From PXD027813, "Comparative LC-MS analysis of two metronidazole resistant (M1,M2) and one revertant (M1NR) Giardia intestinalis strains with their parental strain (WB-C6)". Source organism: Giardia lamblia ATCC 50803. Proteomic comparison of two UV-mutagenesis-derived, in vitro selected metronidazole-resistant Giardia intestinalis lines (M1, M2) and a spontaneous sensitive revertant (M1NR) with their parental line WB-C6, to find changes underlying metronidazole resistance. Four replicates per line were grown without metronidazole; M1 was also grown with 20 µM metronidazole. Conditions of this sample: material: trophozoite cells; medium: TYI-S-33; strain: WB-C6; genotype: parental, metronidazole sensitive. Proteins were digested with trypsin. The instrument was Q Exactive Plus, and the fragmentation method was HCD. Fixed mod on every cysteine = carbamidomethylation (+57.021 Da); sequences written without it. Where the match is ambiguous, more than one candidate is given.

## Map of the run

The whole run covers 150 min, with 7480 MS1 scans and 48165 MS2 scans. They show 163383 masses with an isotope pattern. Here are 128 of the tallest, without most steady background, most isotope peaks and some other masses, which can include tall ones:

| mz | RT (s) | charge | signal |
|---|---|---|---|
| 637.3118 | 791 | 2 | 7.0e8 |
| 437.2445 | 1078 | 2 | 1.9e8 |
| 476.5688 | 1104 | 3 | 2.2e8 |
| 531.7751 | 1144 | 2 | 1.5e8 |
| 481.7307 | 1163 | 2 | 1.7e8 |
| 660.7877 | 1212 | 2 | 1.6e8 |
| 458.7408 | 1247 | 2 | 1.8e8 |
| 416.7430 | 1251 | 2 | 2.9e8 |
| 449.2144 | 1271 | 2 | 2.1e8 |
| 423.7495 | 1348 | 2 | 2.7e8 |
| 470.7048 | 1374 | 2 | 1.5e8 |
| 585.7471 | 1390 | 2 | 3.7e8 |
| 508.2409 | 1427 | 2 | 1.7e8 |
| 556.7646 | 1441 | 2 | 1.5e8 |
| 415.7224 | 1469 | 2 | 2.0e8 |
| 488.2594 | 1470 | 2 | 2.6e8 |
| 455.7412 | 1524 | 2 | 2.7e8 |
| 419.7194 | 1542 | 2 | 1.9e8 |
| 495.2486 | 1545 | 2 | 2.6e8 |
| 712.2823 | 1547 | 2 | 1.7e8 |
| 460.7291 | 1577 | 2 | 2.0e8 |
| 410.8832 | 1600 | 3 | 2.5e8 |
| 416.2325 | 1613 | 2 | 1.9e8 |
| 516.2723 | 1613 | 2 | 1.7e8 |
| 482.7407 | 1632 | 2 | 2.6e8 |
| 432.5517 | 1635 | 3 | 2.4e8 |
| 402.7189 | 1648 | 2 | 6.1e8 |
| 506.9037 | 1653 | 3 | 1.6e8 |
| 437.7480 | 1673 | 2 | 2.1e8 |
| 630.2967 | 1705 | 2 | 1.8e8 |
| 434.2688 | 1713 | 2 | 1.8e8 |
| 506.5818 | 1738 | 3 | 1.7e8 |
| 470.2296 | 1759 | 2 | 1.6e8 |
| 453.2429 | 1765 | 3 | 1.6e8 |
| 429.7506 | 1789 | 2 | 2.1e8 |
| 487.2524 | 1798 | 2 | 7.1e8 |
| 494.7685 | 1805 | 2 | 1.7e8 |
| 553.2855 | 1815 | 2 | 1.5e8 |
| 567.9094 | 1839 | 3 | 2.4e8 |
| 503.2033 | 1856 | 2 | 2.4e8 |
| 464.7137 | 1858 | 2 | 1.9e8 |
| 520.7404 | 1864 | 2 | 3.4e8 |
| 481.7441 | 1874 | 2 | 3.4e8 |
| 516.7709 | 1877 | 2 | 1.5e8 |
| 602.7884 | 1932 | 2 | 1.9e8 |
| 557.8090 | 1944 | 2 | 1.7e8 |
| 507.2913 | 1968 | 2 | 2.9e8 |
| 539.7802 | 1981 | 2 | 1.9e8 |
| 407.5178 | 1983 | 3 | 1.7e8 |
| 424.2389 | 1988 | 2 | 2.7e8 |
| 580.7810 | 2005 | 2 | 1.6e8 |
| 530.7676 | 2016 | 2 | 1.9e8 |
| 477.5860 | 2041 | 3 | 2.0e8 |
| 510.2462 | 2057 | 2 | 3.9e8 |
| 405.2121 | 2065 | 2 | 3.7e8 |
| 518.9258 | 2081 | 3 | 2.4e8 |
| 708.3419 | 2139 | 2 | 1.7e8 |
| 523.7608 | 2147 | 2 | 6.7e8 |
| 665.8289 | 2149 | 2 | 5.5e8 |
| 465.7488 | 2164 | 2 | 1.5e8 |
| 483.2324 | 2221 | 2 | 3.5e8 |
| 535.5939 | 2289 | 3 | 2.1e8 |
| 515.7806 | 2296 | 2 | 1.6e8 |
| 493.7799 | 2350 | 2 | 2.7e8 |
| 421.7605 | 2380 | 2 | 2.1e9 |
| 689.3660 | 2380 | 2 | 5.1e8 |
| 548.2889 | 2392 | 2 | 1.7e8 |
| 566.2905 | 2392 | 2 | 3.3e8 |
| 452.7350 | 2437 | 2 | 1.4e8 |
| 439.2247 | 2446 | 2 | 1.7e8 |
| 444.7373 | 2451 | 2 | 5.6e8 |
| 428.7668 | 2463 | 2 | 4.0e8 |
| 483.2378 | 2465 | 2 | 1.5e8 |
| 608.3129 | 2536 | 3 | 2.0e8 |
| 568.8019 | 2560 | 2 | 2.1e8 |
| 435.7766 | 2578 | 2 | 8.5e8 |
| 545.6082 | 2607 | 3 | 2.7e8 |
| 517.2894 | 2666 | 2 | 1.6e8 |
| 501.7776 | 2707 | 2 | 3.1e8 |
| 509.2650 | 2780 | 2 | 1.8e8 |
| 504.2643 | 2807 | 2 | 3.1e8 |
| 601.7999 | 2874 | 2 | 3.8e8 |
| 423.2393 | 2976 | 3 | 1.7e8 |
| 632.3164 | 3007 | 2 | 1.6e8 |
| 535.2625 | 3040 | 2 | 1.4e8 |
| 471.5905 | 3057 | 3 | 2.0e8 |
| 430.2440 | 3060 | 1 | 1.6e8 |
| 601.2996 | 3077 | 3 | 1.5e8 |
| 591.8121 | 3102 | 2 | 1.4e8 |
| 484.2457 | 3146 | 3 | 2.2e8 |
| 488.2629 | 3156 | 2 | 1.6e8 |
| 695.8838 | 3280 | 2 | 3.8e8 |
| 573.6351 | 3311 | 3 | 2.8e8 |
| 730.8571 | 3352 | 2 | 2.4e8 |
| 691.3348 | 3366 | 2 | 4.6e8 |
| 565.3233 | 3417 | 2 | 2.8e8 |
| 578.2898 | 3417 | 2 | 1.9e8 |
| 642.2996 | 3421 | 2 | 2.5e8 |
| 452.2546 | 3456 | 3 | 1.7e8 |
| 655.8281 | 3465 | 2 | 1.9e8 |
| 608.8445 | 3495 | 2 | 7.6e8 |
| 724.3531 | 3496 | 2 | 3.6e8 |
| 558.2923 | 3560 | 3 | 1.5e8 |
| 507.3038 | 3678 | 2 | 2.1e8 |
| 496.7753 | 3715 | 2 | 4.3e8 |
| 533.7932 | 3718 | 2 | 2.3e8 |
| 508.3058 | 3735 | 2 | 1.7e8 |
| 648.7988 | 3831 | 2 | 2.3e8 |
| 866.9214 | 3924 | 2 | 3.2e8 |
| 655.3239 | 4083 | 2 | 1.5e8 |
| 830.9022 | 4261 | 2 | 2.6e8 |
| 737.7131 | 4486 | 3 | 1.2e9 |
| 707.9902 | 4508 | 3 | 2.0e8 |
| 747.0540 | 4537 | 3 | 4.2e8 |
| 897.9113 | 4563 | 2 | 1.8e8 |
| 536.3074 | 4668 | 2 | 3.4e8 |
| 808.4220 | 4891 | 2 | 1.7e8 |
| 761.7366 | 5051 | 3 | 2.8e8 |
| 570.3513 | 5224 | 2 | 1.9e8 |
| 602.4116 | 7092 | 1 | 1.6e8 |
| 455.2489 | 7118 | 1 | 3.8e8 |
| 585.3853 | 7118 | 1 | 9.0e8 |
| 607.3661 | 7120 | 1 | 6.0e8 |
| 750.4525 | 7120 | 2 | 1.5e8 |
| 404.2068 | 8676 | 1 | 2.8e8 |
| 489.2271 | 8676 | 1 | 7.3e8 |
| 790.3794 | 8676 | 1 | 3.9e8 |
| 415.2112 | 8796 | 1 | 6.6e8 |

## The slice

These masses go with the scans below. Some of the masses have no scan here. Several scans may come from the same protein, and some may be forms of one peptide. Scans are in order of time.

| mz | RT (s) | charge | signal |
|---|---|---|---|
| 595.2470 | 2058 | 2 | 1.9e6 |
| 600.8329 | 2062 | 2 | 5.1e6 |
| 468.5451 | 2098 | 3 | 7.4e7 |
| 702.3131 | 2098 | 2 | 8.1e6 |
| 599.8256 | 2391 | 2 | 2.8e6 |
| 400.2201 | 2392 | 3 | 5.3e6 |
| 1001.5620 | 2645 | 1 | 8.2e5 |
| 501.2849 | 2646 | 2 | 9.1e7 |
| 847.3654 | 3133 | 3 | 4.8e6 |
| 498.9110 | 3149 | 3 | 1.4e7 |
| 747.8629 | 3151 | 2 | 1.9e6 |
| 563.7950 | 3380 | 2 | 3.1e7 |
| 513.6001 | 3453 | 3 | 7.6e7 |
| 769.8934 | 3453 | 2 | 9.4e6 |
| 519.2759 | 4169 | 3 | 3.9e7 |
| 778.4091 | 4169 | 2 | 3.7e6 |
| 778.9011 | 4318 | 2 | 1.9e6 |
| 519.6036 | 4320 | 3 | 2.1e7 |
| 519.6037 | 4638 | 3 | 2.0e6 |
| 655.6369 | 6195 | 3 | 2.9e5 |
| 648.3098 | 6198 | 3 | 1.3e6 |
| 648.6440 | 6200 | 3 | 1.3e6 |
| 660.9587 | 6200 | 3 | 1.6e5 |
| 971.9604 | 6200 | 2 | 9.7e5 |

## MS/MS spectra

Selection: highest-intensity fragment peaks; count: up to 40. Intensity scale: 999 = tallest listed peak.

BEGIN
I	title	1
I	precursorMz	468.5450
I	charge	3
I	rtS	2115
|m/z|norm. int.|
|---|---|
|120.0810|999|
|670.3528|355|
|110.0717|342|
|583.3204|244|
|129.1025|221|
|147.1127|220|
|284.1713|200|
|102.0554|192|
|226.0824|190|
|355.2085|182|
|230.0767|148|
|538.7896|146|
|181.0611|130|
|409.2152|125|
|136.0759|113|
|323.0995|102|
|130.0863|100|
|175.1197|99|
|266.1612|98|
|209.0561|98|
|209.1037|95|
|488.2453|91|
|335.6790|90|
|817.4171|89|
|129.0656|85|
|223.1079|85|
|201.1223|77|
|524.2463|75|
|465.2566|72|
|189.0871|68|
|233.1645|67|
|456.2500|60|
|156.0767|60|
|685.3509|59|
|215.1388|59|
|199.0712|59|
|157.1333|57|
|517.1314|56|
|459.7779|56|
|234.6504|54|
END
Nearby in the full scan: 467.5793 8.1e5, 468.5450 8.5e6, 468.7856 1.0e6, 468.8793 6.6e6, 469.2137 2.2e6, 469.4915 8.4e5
Candidate sequences:
* ENNDNFSDLAHK [99%]
From: Delta giardin (GL50803_0086676, A0A644FAT1)
Interpreted peaks: {"a1": 102.0554, "immonium H": 110.0717, "immonium F": 120.0810, "y1-H2O": 129.1025, "y1-NH3": 130.0863, "y1": 147.1127, "int AH": 209.1037, "b2-H2O": 226.0824, "int ND": 230.0767, "y4^2": 234.6504, "y2-H2O": 266.1612, "y2": 284.1713, "y6^2": 335.6790, "y3": 355.2085, "y7^2": 409.2152, "y5": 583.3204, "y6": 670.3528, "y7": 817.4171}

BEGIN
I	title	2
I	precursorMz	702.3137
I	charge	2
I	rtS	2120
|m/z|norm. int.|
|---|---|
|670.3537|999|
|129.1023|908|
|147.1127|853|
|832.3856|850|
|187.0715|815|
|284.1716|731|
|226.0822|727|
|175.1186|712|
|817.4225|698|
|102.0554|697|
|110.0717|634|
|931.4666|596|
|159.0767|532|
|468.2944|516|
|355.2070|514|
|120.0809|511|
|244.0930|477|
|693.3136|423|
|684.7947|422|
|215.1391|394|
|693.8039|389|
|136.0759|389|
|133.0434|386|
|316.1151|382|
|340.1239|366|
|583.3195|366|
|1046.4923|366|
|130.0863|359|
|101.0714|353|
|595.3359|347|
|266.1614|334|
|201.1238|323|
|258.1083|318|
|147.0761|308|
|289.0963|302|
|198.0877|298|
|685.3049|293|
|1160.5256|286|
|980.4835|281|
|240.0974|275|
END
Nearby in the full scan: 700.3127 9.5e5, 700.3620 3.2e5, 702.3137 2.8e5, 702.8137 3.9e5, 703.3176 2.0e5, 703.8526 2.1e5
Same neutral mass as scan 1, at another charge and at about the same time. Shared peaks include scan 1's y1, y2, y3, y5, y6 and y7.
Candidate sequences:
* ENNDNFSDLAHK [99%]
From: Delta giardin (GL50803_0086676, A0A644FAT1)
Interpreted peaks: {"a1": 102.0554, "immonium H": 110.0717, "immonium F": 120.0809, "y1-H2O": 129.1023, "y1-NH3": 130.0863, "y1": 147.1127, "b2-H2O": 226.0822, "b2": 244.0930, "y2-H2O": 266.1614, "y2": 284.1716, "b3-H2O": 340.1239, "y3": 355.2070, "y4": 468.2944, "y5": 583.3195, "y6": 670.3537, "prec-H2O^2": 693.3136, "prec-NH3^2": 693.8039, "y7": 817.4225, "y8": 931.4666, "y9": 1046.4923, "y10": 1160.5256}

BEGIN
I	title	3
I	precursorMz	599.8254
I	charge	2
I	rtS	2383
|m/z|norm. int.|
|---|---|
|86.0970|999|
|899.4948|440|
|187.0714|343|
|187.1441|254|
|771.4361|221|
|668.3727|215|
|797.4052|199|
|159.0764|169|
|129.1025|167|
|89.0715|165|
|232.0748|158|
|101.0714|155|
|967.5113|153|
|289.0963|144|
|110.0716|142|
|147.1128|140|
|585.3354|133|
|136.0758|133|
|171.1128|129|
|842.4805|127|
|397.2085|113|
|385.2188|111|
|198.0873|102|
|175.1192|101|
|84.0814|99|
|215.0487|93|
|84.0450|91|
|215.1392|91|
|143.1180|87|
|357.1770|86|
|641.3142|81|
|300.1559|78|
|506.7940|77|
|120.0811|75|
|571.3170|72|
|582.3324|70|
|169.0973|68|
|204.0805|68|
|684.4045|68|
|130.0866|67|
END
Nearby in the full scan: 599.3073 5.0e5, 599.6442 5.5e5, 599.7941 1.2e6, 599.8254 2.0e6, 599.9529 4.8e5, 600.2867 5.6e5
Candidate sequences:
* DALGASVSLHTK [99%]
From: Delta giardin (GL50803_0086676, A0A644FAT1)
Interpreted peaks: {"immonium K-NH3": 84.0814, "immonium L/I": 86.0970, "immonium H": 110.0716, "y1-H2O": 129.1025, "y1-NH3": 130.0866, "int LG-CO": 143.1180, "y1": 147.1128, "a2": 159.0764, "int LG": 171.1128, "b2": 187.0714, "b3": 300.1559, "b4": 357.1770, "y3": 385.2188, "y10^2": 506.7940, "y5": 585.3354, "y6": 684.4045, "y7": 771.4361, "y8": 842.4805, "y9": 899.4948}

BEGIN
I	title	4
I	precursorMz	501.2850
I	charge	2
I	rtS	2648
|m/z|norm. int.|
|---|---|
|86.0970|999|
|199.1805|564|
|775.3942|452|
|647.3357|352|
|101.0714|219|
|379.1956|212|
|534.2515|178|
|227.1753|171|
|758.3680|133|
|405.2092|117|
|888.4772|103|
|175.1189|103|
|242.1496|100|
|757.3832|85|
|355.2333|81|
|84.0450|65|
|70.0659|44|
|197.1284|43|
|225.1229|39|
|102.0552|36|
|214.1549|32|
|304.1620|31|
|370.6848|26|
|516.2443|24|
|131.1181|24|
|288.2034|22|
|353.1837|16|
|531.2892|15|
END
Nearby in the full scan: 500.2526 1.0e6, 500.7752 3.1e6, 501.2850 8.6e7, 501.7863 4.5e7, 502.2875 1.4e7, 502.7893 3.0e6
Candidate sequences:
* ILQLETER [99%]
From: Delta giardin (GL50803_0086676, A0A644FAT1)
Interpreted peaks: {"immonium E-H2O": 84.0450, "immonium L/I": 86.0970, "immonium Q": 101.0714, "immonium E": 102.0552, "y1": 175.1189, "a2": 199.1805, "int LQ-CO": 214.1549, "b2": 227.1753, "int LQ": 242.1496, "y2": 304.1620, "b3": 355.2333, "y6-H2O^2": 379.1956, "y3": 405.2092, "y4-H2O": 516.2443, "y4": 534.2515, "y5": 647.3357, "y6-H2O": 757.3832, "y6-NH3": 758.3680, "y6": 775.3942, "y7": 888.4772}

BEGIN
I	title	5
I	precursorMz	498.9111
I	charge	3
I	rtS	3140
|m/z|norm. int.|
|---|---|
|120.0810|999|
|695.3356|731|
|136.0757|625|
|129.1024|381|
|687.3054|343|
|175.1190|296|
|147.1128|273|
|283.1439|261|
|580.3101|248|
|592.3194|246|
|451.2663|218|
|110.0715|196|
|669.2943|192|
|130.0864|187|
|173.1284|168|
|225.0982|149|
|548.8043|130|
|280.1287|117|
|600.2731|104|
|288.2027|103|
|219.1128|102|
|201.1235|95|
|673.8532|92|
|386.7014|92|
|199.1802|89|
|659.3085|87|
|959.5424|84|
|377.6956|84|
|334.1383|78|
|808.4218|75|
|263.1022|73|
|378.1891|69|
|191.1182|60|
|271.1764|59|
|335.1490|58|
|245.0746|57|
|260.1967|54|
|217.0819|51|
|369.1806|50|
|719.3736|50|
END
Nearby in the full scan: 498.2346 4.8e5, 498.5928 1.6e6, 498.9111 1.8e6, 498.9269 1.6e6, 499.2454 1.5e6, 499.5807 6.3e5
Candidate sequences:
* ADREQSIDEYLR [99%]
From: Delta giardin (GL50803_0086676, A0A644FAT1)
Interpreted peaks: {"immonium Y": 136.0757, "int SI-CO": 173.1284, "y1": 175.1190, "int SI": 201.1235, "int DE-CO": 217.0819, "int DE": 245.0746, "y2-NH3": 271.1764, "y2": 288.2027, "b6-H2O^2": 335.1490, "y3": 451.2663, "y4": 580.3101, "b5": 600.2731, "a6": 659.3085, "b6-H2O": 669.2943, "b6": 687.3054, "y5": 695.3356, "y6": 808.4218}

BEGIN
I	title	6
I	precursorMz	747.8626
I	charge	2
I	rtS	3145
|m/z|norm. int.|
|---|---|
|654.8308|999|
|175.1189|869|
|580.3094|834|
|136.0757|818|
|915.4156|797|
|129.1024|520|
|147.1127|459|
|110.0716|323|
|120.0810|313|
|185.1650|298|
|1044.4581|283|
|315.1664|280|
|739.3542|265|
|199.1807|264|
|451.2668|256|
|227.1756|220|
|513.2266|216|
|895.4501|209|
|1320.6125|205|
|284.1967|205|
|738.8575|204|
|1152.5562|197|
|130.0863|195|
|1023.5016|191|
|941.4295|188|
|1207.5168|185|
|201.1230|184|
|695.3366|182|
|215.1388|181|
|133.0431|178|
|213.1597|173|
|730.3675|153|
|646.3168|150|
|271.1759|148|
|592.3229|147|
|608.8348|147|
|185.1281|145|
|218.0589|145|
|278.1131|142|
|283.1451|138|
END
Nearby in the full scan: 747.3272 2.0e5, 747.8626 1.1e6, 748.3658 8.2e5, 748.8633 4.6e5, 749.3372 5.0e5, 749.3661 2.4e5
The same neutral mass as scan 5, in a different charge state and at about the same time. Shared peaks include that scan's y1, y3, y4 and y5.
Candidate sequences:
* ADREQSIDEYLR [99%]
From: Delta giardin (GL50803_0086676, A0A644FAT1)
Interpreted peaks: {"immonium Y": 136.0757, "y1": 175.1189, "int SI": 201.1230, "y2-NH3": 271.1759, "y3": 451.2668, "y4": 580.3094, "y10-NH3^2": 646.3168, "y10^2": 654.8308, "y5": 695.3366, "prec-H2O^2": 738.8575, "prec-NH3^2": 739.3542, "y7": 895.4501, "b8": 915.4156, "y8": 1023.5016, "b9": 1044.4581, "y9": 1152.5562, "b10": 1207.5168, "b11": 1320.6125}

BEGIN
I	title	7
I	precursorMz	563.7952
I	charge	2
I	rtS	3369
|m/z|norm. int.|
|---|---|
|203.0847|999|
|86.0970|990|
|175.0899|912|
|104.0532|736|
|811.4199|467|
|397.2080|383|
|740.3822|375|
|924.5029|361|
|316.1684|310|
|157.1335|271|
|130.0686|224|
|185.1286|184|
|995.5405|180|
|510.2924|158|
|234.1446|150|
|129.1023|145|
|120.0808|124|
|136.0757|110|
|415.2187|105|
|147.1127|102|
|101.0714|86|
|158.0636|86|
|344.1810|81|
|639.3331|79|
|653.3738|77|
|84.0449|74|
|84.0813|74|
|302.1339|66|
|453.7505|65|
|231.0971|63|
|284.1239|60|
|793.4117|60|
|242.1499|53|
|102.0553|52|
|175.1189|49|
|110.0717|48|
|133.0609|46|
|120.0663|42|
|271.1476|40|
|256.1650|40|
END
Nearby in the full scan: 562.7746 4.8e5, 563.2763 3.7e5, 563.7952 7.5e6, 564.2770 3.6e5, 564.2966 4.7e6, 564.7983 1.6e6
Candidate sequences:
* MALATEIYSK [99%]
From: Delta giardin (GL50803_0086676, A0A644FAT1)
Interpreted peaks: {"immonium E-H2O": 84.0449, "immonium K-NH3": 84.0813, "immonium L/I": 86.0970, "immonium E": 102.0553, "immonium M": 104.0532, "y1-H2O": 129.1023, "immonium Y": 136.0757, "y1": 147.1127, "int AL-CO": 157.1335, "a2": 175.0899, "int AL": 185.1286, "b2": 203.0847, "int TE": 231.0971, "y2": 234.1446, "int ALA": 256.1650, "int ATE-H2O": 284.1239, "int ATE": 302.1339, "b3": 316.1684, "int TEI": 344.1810, "y3": 397.2080, "int LATE": 415.2187, "y8-H2O^2": 453.7505, "y4": 510.2924, "y5": 639.3331, "y6": 740.3822, "y7-H2O": 793.4117, "y7": 811.4199, "y8": 924.5029, "y9": 995.5405}

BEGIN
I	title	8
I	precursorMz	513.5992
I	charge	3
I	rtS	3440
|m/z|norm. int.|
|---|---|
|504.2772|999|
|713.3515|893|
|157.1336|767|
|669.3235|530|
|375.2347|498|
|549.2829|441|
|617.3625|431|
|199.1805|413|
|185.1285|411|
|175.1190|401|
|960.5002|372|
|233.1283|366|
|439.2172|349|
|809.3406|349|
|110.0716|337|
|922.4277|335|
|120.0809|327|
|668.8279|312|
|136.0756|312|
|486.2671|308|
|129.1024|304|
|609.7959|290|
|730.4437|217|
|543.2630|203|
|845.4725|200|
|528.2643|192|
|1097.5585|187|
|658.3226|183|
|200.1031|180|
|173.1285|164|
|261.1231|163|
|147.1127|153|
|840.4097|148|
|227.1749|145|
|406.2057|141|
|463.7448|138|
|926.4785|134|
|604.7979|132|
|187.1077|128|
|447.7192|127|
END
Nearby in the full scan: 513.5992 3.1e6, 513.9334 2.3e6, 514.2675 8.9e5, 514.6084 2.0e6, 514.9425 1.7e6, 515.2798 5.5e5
Candidate sequences:
* IAQEHDDLLESIR [99%]
From: Delta giardin (GL50803_0086676, A0A644FAT1)
Interpreted peaks: {"immonium H": 110.0716, "a2": 157.1336, "y1": 175.1190, "b2": 185.1285, "int LL-CO": 199.1805, "int AQ": 200.1031, "int LL": 227.1749, "y3": 375.2347, "y4-H2O": 486.2671, "y4": 504.2772, "y9^2": 549.2829, "y10-H2O^2": 604.7979, "y5": 617.3625, "y11-H2O^2": 668.8279, "y11-NH3^2": 669.3235, "y12^2": 713.3515, "y6": 730.4437, "b7": 809.3406, "y7": 845.4725, "b8": 922.4277, "y8": 960.5002, "y9": 1097.5585}

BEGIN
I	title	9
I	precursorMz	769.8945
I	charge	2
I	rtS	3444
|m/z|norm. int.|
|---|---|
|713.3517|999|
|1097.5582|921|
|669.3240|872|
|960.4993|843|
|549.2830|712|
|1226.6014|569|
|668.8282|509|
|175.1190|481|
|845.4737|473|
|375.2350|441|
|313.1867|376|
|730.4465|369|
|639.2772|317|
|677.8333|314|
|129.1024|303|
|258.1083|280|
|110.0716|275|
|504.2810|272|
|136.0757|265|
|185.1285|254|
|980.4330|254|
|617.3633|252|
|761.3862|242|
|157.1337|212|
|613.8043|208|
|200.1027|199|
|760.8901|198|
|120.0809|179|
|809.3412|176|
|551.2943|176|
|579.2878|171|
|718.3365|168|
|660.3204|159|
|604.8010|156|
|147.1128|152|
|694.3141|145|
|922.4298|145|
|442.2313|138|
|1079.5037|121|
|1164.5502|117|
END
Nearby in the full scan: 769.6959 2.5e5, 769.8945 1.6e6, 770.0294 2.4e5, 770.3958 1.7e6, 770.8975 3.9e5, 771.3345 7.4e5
The same neutral mass as scan 8, in a different charge state and at about the same time. Recurring here: scan 8's y4, y5, y6, y7, y8, y9, y9^2 and y12^2.
Candidate sequences:
* IAQEHDDLLESIR [99%]
From: Delta giardin (GL50803_0086676, A0A644FAT1)
Interpreted peaks: {"immonium H": 110.0716, "a2": 157.1337, "y1": 175.1190, "b2": 185.1285, "int AQ": 200.1027, "int QE": 258.1083, "b3": 313.1867, "y3": 375.2350, "b4": 442.2313, "y4": 504.2810, "y9^2": 549.2830, "a5": 551.2943, "b5": 579.2878, "y10-H2O^2": 604.8010, "y10^2": 613.8043, "y5": 617.3633, "y11-H2O^2": 668.8282, "y11-NH3^2": 669.3240, "y11^2": 677.8333, "b6": 694.3141, "y12^2": 713.3517, "y6": 730.4465, "prec-H2O^2": 760.8901, "prec-NH3^2": 761.3862, "b7": 809.3412, "y7": 845.4737, "b8": 922.4298, "y8": 960.4993, "y9": 1097.5582, "b10": 1164.5502, "y10": 1226.6014}

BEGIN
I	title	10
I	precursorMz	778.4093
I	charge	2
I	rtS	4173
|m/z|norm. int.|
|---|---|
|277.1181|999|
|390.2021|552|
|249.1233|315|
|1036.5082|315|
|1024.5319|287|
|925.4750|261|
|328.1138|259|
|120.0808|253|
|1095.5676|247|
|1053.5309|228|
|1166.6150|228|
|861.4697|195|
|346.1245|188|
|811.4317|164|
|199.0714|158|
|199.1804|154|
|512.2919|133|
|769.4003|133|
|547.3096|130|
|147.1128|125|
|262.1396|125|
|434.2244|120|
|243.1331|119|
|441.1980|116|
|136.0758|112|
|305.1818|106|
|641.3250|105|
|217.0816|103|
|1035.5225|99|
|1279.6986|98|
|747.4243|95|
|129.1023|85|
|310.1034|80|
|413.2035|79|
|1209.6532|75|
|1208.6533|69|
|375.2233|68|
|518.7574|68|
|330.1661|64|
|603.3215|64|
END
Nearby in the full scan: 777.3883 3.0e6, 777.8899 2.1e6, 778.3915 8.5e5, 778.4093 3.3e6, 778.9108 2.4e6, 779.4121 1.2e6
Candidate sequences:
* FELIQNGIEHLDK [99%]
From: Delta giardin (GL50803_0086676, A0A644FAT1)
Interpreted peaks: {"immonium F": 120.0808, "y1-H2O": 129.1023, "y1": 147.1128, "int EL": 243.1331, "a2": 249.1233, "y2": 262.1396, "b2": 277.1181, "y3": 375.2233, "b3": 390.2021, "y9-NH3^2": 518.7574, "y5": 641.3250, "prec-H2O^2": 769.4003, "y7": 811.4317, "y8": 925.4750, "y9-H2O": 1035.5225, "y9-NH3": 1036.5082, "y9": 1053.5309, "y10": 1166.6150, "y11": 1279.6986}
Likely co-fragmented peptide: ESELAYNSIIESAK/2 at m/z 777.39, with b2 217.0816, y3 305.1818, b3 346.1245, y4 434.2244, y5 547.3096, y7 747.4243, y8 861.4697, y9 1024.5319, y10 1095.5676, y11 1208.6533

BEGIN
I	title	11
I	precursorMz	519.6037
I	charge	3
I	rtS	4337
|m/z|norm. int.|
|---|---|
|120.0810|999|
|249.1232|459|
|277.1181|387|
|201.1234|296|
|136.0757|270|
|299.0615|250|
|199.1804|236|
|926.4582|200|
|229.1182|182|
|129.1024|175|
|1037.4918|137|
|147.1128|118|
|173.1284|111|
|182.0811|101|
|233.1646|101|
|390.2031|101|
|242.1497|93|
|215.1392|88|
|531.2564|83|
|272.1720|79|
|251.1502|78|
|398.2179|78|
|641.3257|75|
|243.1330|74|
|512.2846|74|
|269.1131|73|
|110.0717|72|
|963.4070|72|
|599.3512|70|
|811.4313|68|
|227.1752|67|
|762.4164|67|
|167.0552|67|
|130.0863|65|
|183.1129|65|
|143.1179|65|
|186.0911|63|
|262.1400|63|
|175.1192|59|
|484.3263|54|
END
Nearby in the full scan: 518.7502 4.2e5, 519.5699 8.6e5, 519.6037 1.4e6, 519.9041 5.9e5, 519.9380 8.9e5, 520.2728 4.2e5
Compared with scan 10, the neutral mass is about 0.99 Da heavier. Shared peaks include scan 10's b2, b3, y1, y2, y5 and y7. Shifted by that mass: that scan's y8 to 926.4582.
Candidate sequences:
* FELIQN[Deamidated]GIEHLDK [99%]
From: Delta giardin (GL50803_0086676, A0A644FAT1)
Interpreted peaks: {"immonium H": 110.0717, "immonium F": 120.0810, "y1-H2O": 129.1024, "y1-NH3": 130.0863, "y1": 147.1128, "int LI-CO": 199.1804, "int LD-CO": 201.1234, "int EL-CO": 215.1392, "int LI": 227.1752, "int LD": 229.1182, "int IQ": 242.1497, "int EL": 243.1330, "a2": 249.1232, "int HL": 251.1502, "y2": 262.1400, "b2": 277.1181, "b3": 390.2031, "y4": 512.2846, "y5": 641.3257, "y7": 811.4313, "y8": 926.4582, "y9-NH3": 1037.4918}

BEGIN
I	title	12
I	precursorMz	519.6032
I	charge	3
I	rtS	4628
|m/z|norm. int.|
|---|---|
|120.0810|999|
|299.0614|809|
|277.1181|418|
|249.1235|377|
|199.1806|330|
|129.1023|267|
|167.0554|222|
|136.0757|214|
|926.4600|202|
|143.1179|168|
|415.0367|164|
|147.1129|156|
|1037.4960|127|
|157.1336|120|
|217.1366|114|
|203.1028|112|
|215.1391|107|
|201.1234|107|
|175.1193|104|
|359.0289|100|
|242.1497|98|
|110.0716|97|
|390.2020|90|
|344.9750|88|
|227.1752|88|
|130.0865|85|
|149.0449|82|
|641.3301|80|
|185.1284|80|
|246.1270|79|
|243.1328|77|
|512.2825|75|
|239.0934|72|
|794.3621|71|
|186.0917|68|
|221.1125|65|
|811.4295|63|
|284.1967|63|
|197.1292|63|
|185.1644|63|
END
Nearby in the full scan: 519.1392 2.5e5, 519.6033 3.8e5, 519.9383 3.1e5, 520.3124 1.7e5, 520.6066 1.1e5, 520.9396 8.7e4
The same precursor as scan 11, but 5 min later. The peaks in common include that scan's b2, b3, y1, y4, y5, y7 and y8.
Candidate sequences:
* FELIQN[Deamidated]GIEHLDK [99%]
From: Delta giardin (GL50803_0086676, A0A644FAT1)
Interpreted peaks: {"immonium H": 110.0716, "immonium F": 120.0810, "y1-H2O": 129.1023, "y1-NH3": 130.0865, "y1": 147.1129, "int LI-CO": 199.1806, "int EL-CO": 215.1391, "int LI": 227.1752, "int IQ": 242.1497, "int EL": 243.1328, "a2": 249.1235, "b2": 277.1181, "b3": 390.2020, "y4": 512.2825, "y5": 641.3301, "y7": 811.4295, "y8": 926.4600, "y9-NH3": 1037.4960}

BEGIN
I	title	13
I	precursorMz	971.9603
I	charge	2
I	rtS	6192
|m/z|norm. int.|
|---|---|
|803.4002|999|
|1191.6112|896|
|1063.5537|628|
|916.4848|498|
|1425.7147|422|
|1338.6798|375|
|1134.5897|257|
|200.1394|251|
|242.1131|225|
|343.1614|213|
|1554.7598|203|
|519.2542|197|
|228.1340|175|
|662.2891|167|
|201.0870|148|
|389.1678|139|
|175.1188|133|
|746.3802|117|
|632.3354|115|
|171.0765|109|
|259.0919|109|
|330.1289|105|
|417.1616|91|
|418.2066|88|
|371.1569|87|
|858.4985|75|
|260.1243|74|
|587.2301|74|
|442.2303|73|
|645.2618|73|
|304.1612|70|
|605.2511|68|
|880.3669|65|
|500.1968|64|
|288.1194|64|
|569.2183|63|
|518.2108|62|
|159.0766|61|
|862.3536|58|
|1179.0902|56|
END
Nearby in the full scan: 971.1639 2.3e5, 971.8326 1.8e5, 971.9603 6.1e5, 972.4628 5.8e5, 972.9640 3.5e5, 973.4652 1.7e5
Candidate sequences:
* TSAEESFGAFIGNLTNER [99%]
From: Delta giardin (GL50803_0086676, A0A644FAT1)
Interpreted peaks: {"int SA": 159.0766, "b2-H2O": 171.0765, "y1": 175.1188, "int NL-CO": 200.1394, "int AE": 201.0870, "int NL": 228.1340, "b3-H2O": 242.1131, "int EE": 259.0919, "b3": 260.1243, "int SAE": 288.1194, "y2": 304.1612, "int AEE": 330.1289, "b4-H2O": 371.1569, "b4": 389.1678, "int SAEE": 417.1616, "y3": 418.2066, "b5-H2O": 500.1968, "b5": 518.2108, "y4": 519.2542, "b6-H2O": 587.2301, "y5": 632.3354, "y6": 746.3802, "y7": 803.4002, "b9-H2O": 862.3536, "b9": 880.3669, "y8": 916.4848, "y9": 1063.5537, "y10": 1134.5897, "y11": 1191.6112, "y12": 1338.6798, "y13": 1425.7147, "y14": 1554.7598}

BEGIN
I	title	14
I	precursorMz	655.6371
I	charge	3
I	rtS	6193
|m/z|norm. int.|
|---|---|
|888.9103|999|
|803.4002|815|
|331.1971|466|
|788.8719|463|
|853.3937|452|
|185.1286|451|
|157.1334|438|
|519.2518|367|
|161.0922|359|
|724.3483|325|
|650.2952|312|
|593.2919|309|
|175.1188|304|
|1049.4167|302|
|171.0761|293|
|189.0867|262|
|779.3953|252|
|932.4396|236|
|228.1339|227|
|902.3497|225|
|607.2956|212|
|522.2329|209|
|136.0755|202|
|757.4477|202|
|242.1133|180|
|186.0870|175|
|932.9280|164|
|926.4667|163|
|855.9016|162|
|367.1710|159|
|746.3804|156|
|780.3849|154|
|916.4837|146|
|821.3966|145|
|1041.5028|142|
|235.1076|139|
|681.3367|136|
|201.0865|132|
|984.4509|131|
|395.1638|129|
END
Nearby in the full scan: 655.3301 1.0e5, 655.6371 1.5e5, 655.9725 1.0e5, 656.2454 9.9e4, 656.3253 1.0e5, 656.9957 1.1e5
Candidate sequences: unassigned

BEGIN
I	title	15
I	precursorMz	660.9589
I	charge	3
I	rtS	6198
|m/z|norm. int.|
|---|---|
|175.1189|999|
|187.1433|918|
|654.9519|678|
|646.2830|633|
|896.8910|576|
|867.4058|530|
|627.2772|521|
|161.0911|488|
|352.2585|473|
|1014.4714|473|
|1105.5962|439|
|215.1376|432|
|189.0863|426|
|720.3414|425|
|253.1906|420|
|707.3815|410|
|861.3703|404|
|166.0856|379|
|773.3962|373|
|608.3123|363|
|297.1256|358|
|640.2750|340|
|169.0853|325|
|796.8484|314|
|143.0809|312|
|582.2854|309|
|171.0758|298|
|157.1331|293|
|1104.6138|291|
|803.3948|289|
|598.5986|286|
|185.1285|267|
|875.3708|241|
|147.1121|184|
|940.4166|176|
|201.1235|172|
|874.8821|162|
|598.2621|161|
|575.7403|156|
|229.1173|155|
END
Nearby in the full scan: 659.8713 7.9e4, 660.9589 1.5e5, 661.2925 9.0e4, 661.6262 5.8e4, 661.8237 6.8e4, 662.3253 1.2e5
Candidate sequences:
* TSAEESFGAFIGNLTNER, carrying a calcium ion in place of two protons (+37.947 Da) at an undetermined site [40%]
From: Delta giardin (GL50803_0086676, A0A644FAT1), if the peptide is right
Interpreted peaks: {"a2": 161.0911, "b2-H2O": 171.0758, "y1": 175.1189, "b2": 189.0863, "y16^3": 598.2621, "y16^3 iso1": 598.5986, "y17^3": 627.2772, "prec-H2O^3": 654.9519, "y14^2": 796.8484, "y7": 803.3948, "y15^2": 861.3703, "y16^2": 896.8910, "y17^2": 940.4166}

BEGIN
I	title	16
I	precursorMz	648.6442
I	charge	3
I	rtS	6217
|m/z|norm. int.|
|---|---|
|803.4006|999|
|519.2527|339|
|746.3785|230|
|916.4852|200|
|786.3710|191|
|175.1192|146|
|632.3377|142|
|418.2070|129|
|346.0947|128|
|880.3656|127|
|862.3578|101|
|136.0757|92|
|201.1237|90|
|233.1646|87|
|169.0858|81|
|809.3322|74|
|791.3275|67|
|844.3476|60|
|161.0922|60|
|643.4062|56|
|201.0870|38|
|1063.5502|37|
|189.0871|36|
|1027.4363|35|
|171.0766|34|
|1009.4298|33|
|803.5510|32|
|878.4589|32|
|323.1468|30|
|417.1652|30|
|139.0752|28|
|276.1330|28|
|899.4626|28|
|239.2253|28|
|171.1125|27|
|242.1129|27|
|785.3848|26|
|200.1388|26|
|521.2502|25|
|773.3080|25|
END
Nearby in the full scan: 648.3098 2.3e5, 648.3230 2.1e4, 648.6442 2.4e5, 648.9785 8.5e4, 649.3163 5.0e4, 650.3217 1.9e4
Candidate sequences:
* TSAEESFGAFIGNLTNER picked at isotope +1 [99%]
From: Delta giardin (GL50803_0086676, A0A644FAT1)
Interpreted peaks: {"a2": 161.0922, "b2-H2O": 171.0766, "int IG": 171.1125, "y1": 175.1192, "b2": 189.0871, "int AE": 201.0870, "b3-H2O": 242.1129, "int FGA": 276.1330, "int SAEE": 417.1652, "y3": 418.2070, "y4": 519.2527, "y5": 632.3377, "y6": 746.3785, "y7-H2O": 785.3848, "y7-NH3": 786.3710, "b8-H2O": 791.3275, "y7": 803.4006, "b8": 809.3322, "b9-H2O": 862.3578, "b9": 880.3656, "y8-NH3": 899.4626, "y8": 916.4852, "b10-H2O": 1009.4298, "b10": 1027.4363, "y9": 1063.5502}

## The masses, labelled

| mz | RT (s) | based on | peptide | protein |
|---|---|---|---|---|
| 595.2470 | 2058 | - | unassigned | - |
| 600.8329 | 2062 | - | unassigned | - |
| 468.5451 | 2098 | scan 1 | ENNDNFSDLAHK | Delta giardin (A0A644FAT1) |
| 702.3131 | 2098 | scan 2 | ENNDNFSDLAHK | Delta giardin (A0A644FAT1) |
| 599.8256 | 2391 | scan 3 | DALGASVSLHTK | Delta giardin (A0A644FAT1) |
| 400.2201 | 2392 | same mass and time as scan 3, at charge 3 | DALGASVSLHTK | Delta giardin (A0A644FAT1) |
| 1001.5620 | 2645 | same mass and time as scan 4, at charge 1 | ILQLETER | Delta giardin (A0A644FAT1) |
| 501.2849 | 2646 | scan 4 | ILQLETER | Delta giardin (A0A644FAT1) |
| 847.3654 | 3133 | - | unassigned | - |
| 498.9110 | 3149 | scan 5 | ADREQSIDEYLR | Delta giardin (A0A644FAT1) |
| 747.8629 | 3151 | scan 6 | ADREQSIDEYLR | Delta giardin (A0A644FAT1) |
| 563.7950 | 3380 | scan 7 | MALATEIYSK | Delta giardin (A0A644FAT1) |
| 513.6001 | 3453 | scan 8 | IAQEHDDLLESIR | Delta giardin (A0A644FAT1) |
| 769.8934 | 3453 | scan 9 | IAQEHDDLLESIR | Delta giardin (A0A644FAT1) |
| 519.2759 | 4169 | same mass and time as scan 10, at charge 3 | FELIQNGIEHLDK | Delta giardin (A0A644FAT1) |
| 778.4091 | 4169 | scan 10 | FELIQNGIEHLDK | Delta giardin (A0A644FAT1) |
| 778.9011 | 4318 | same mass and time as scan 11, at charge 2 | FELIQN[Deamidated]GIEHLDK | Delta giardin (A0A644FAT1) |
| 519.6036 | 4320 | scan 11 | FELIQN[Deamidated]GIEHLDK | Delta giardin (A0A644FAT1) |
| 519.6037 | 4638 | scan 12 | FELIQN[Deamidated]GIEHLDK | Delta giardin (A0A644FAT1) |
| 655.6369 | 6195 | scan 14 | unassigned | - |
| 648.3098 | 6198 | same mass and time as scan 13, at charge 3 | TSAEESFGAFIGNLTNER | Delta giardin (A0A644FAT1) |
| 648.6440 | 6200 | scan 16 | TSAEESFGAFIGNLTNER picked at isotope +1 | Delta giardin (A0A644FAT1) |
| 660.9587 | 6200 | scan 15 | TSAEESFGAFIGNLTNER plus a calcium ion in place of two protons (+37.947 Da), site not determined (only a guess) | Delta giardin (A0A644FAT1), if the peptide is right |
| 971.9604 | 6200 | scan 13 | TSAEESFGAFIGNLTNER | Delta giardin (A0A644FAT1) |

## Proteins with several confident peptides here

- Scans 1, 2, 3, 4, 5, 6, 7, 8, 9, 10, 11, 12, 13 and 16: 8 peptides of Delta giardin (GL50803_0086676, A0A644FAT1). These scans cover residues 43-63, 84-107, 115-127, 131-148, 152-161 and 178-189 of its 268 residues. Scan 15 may belong here too.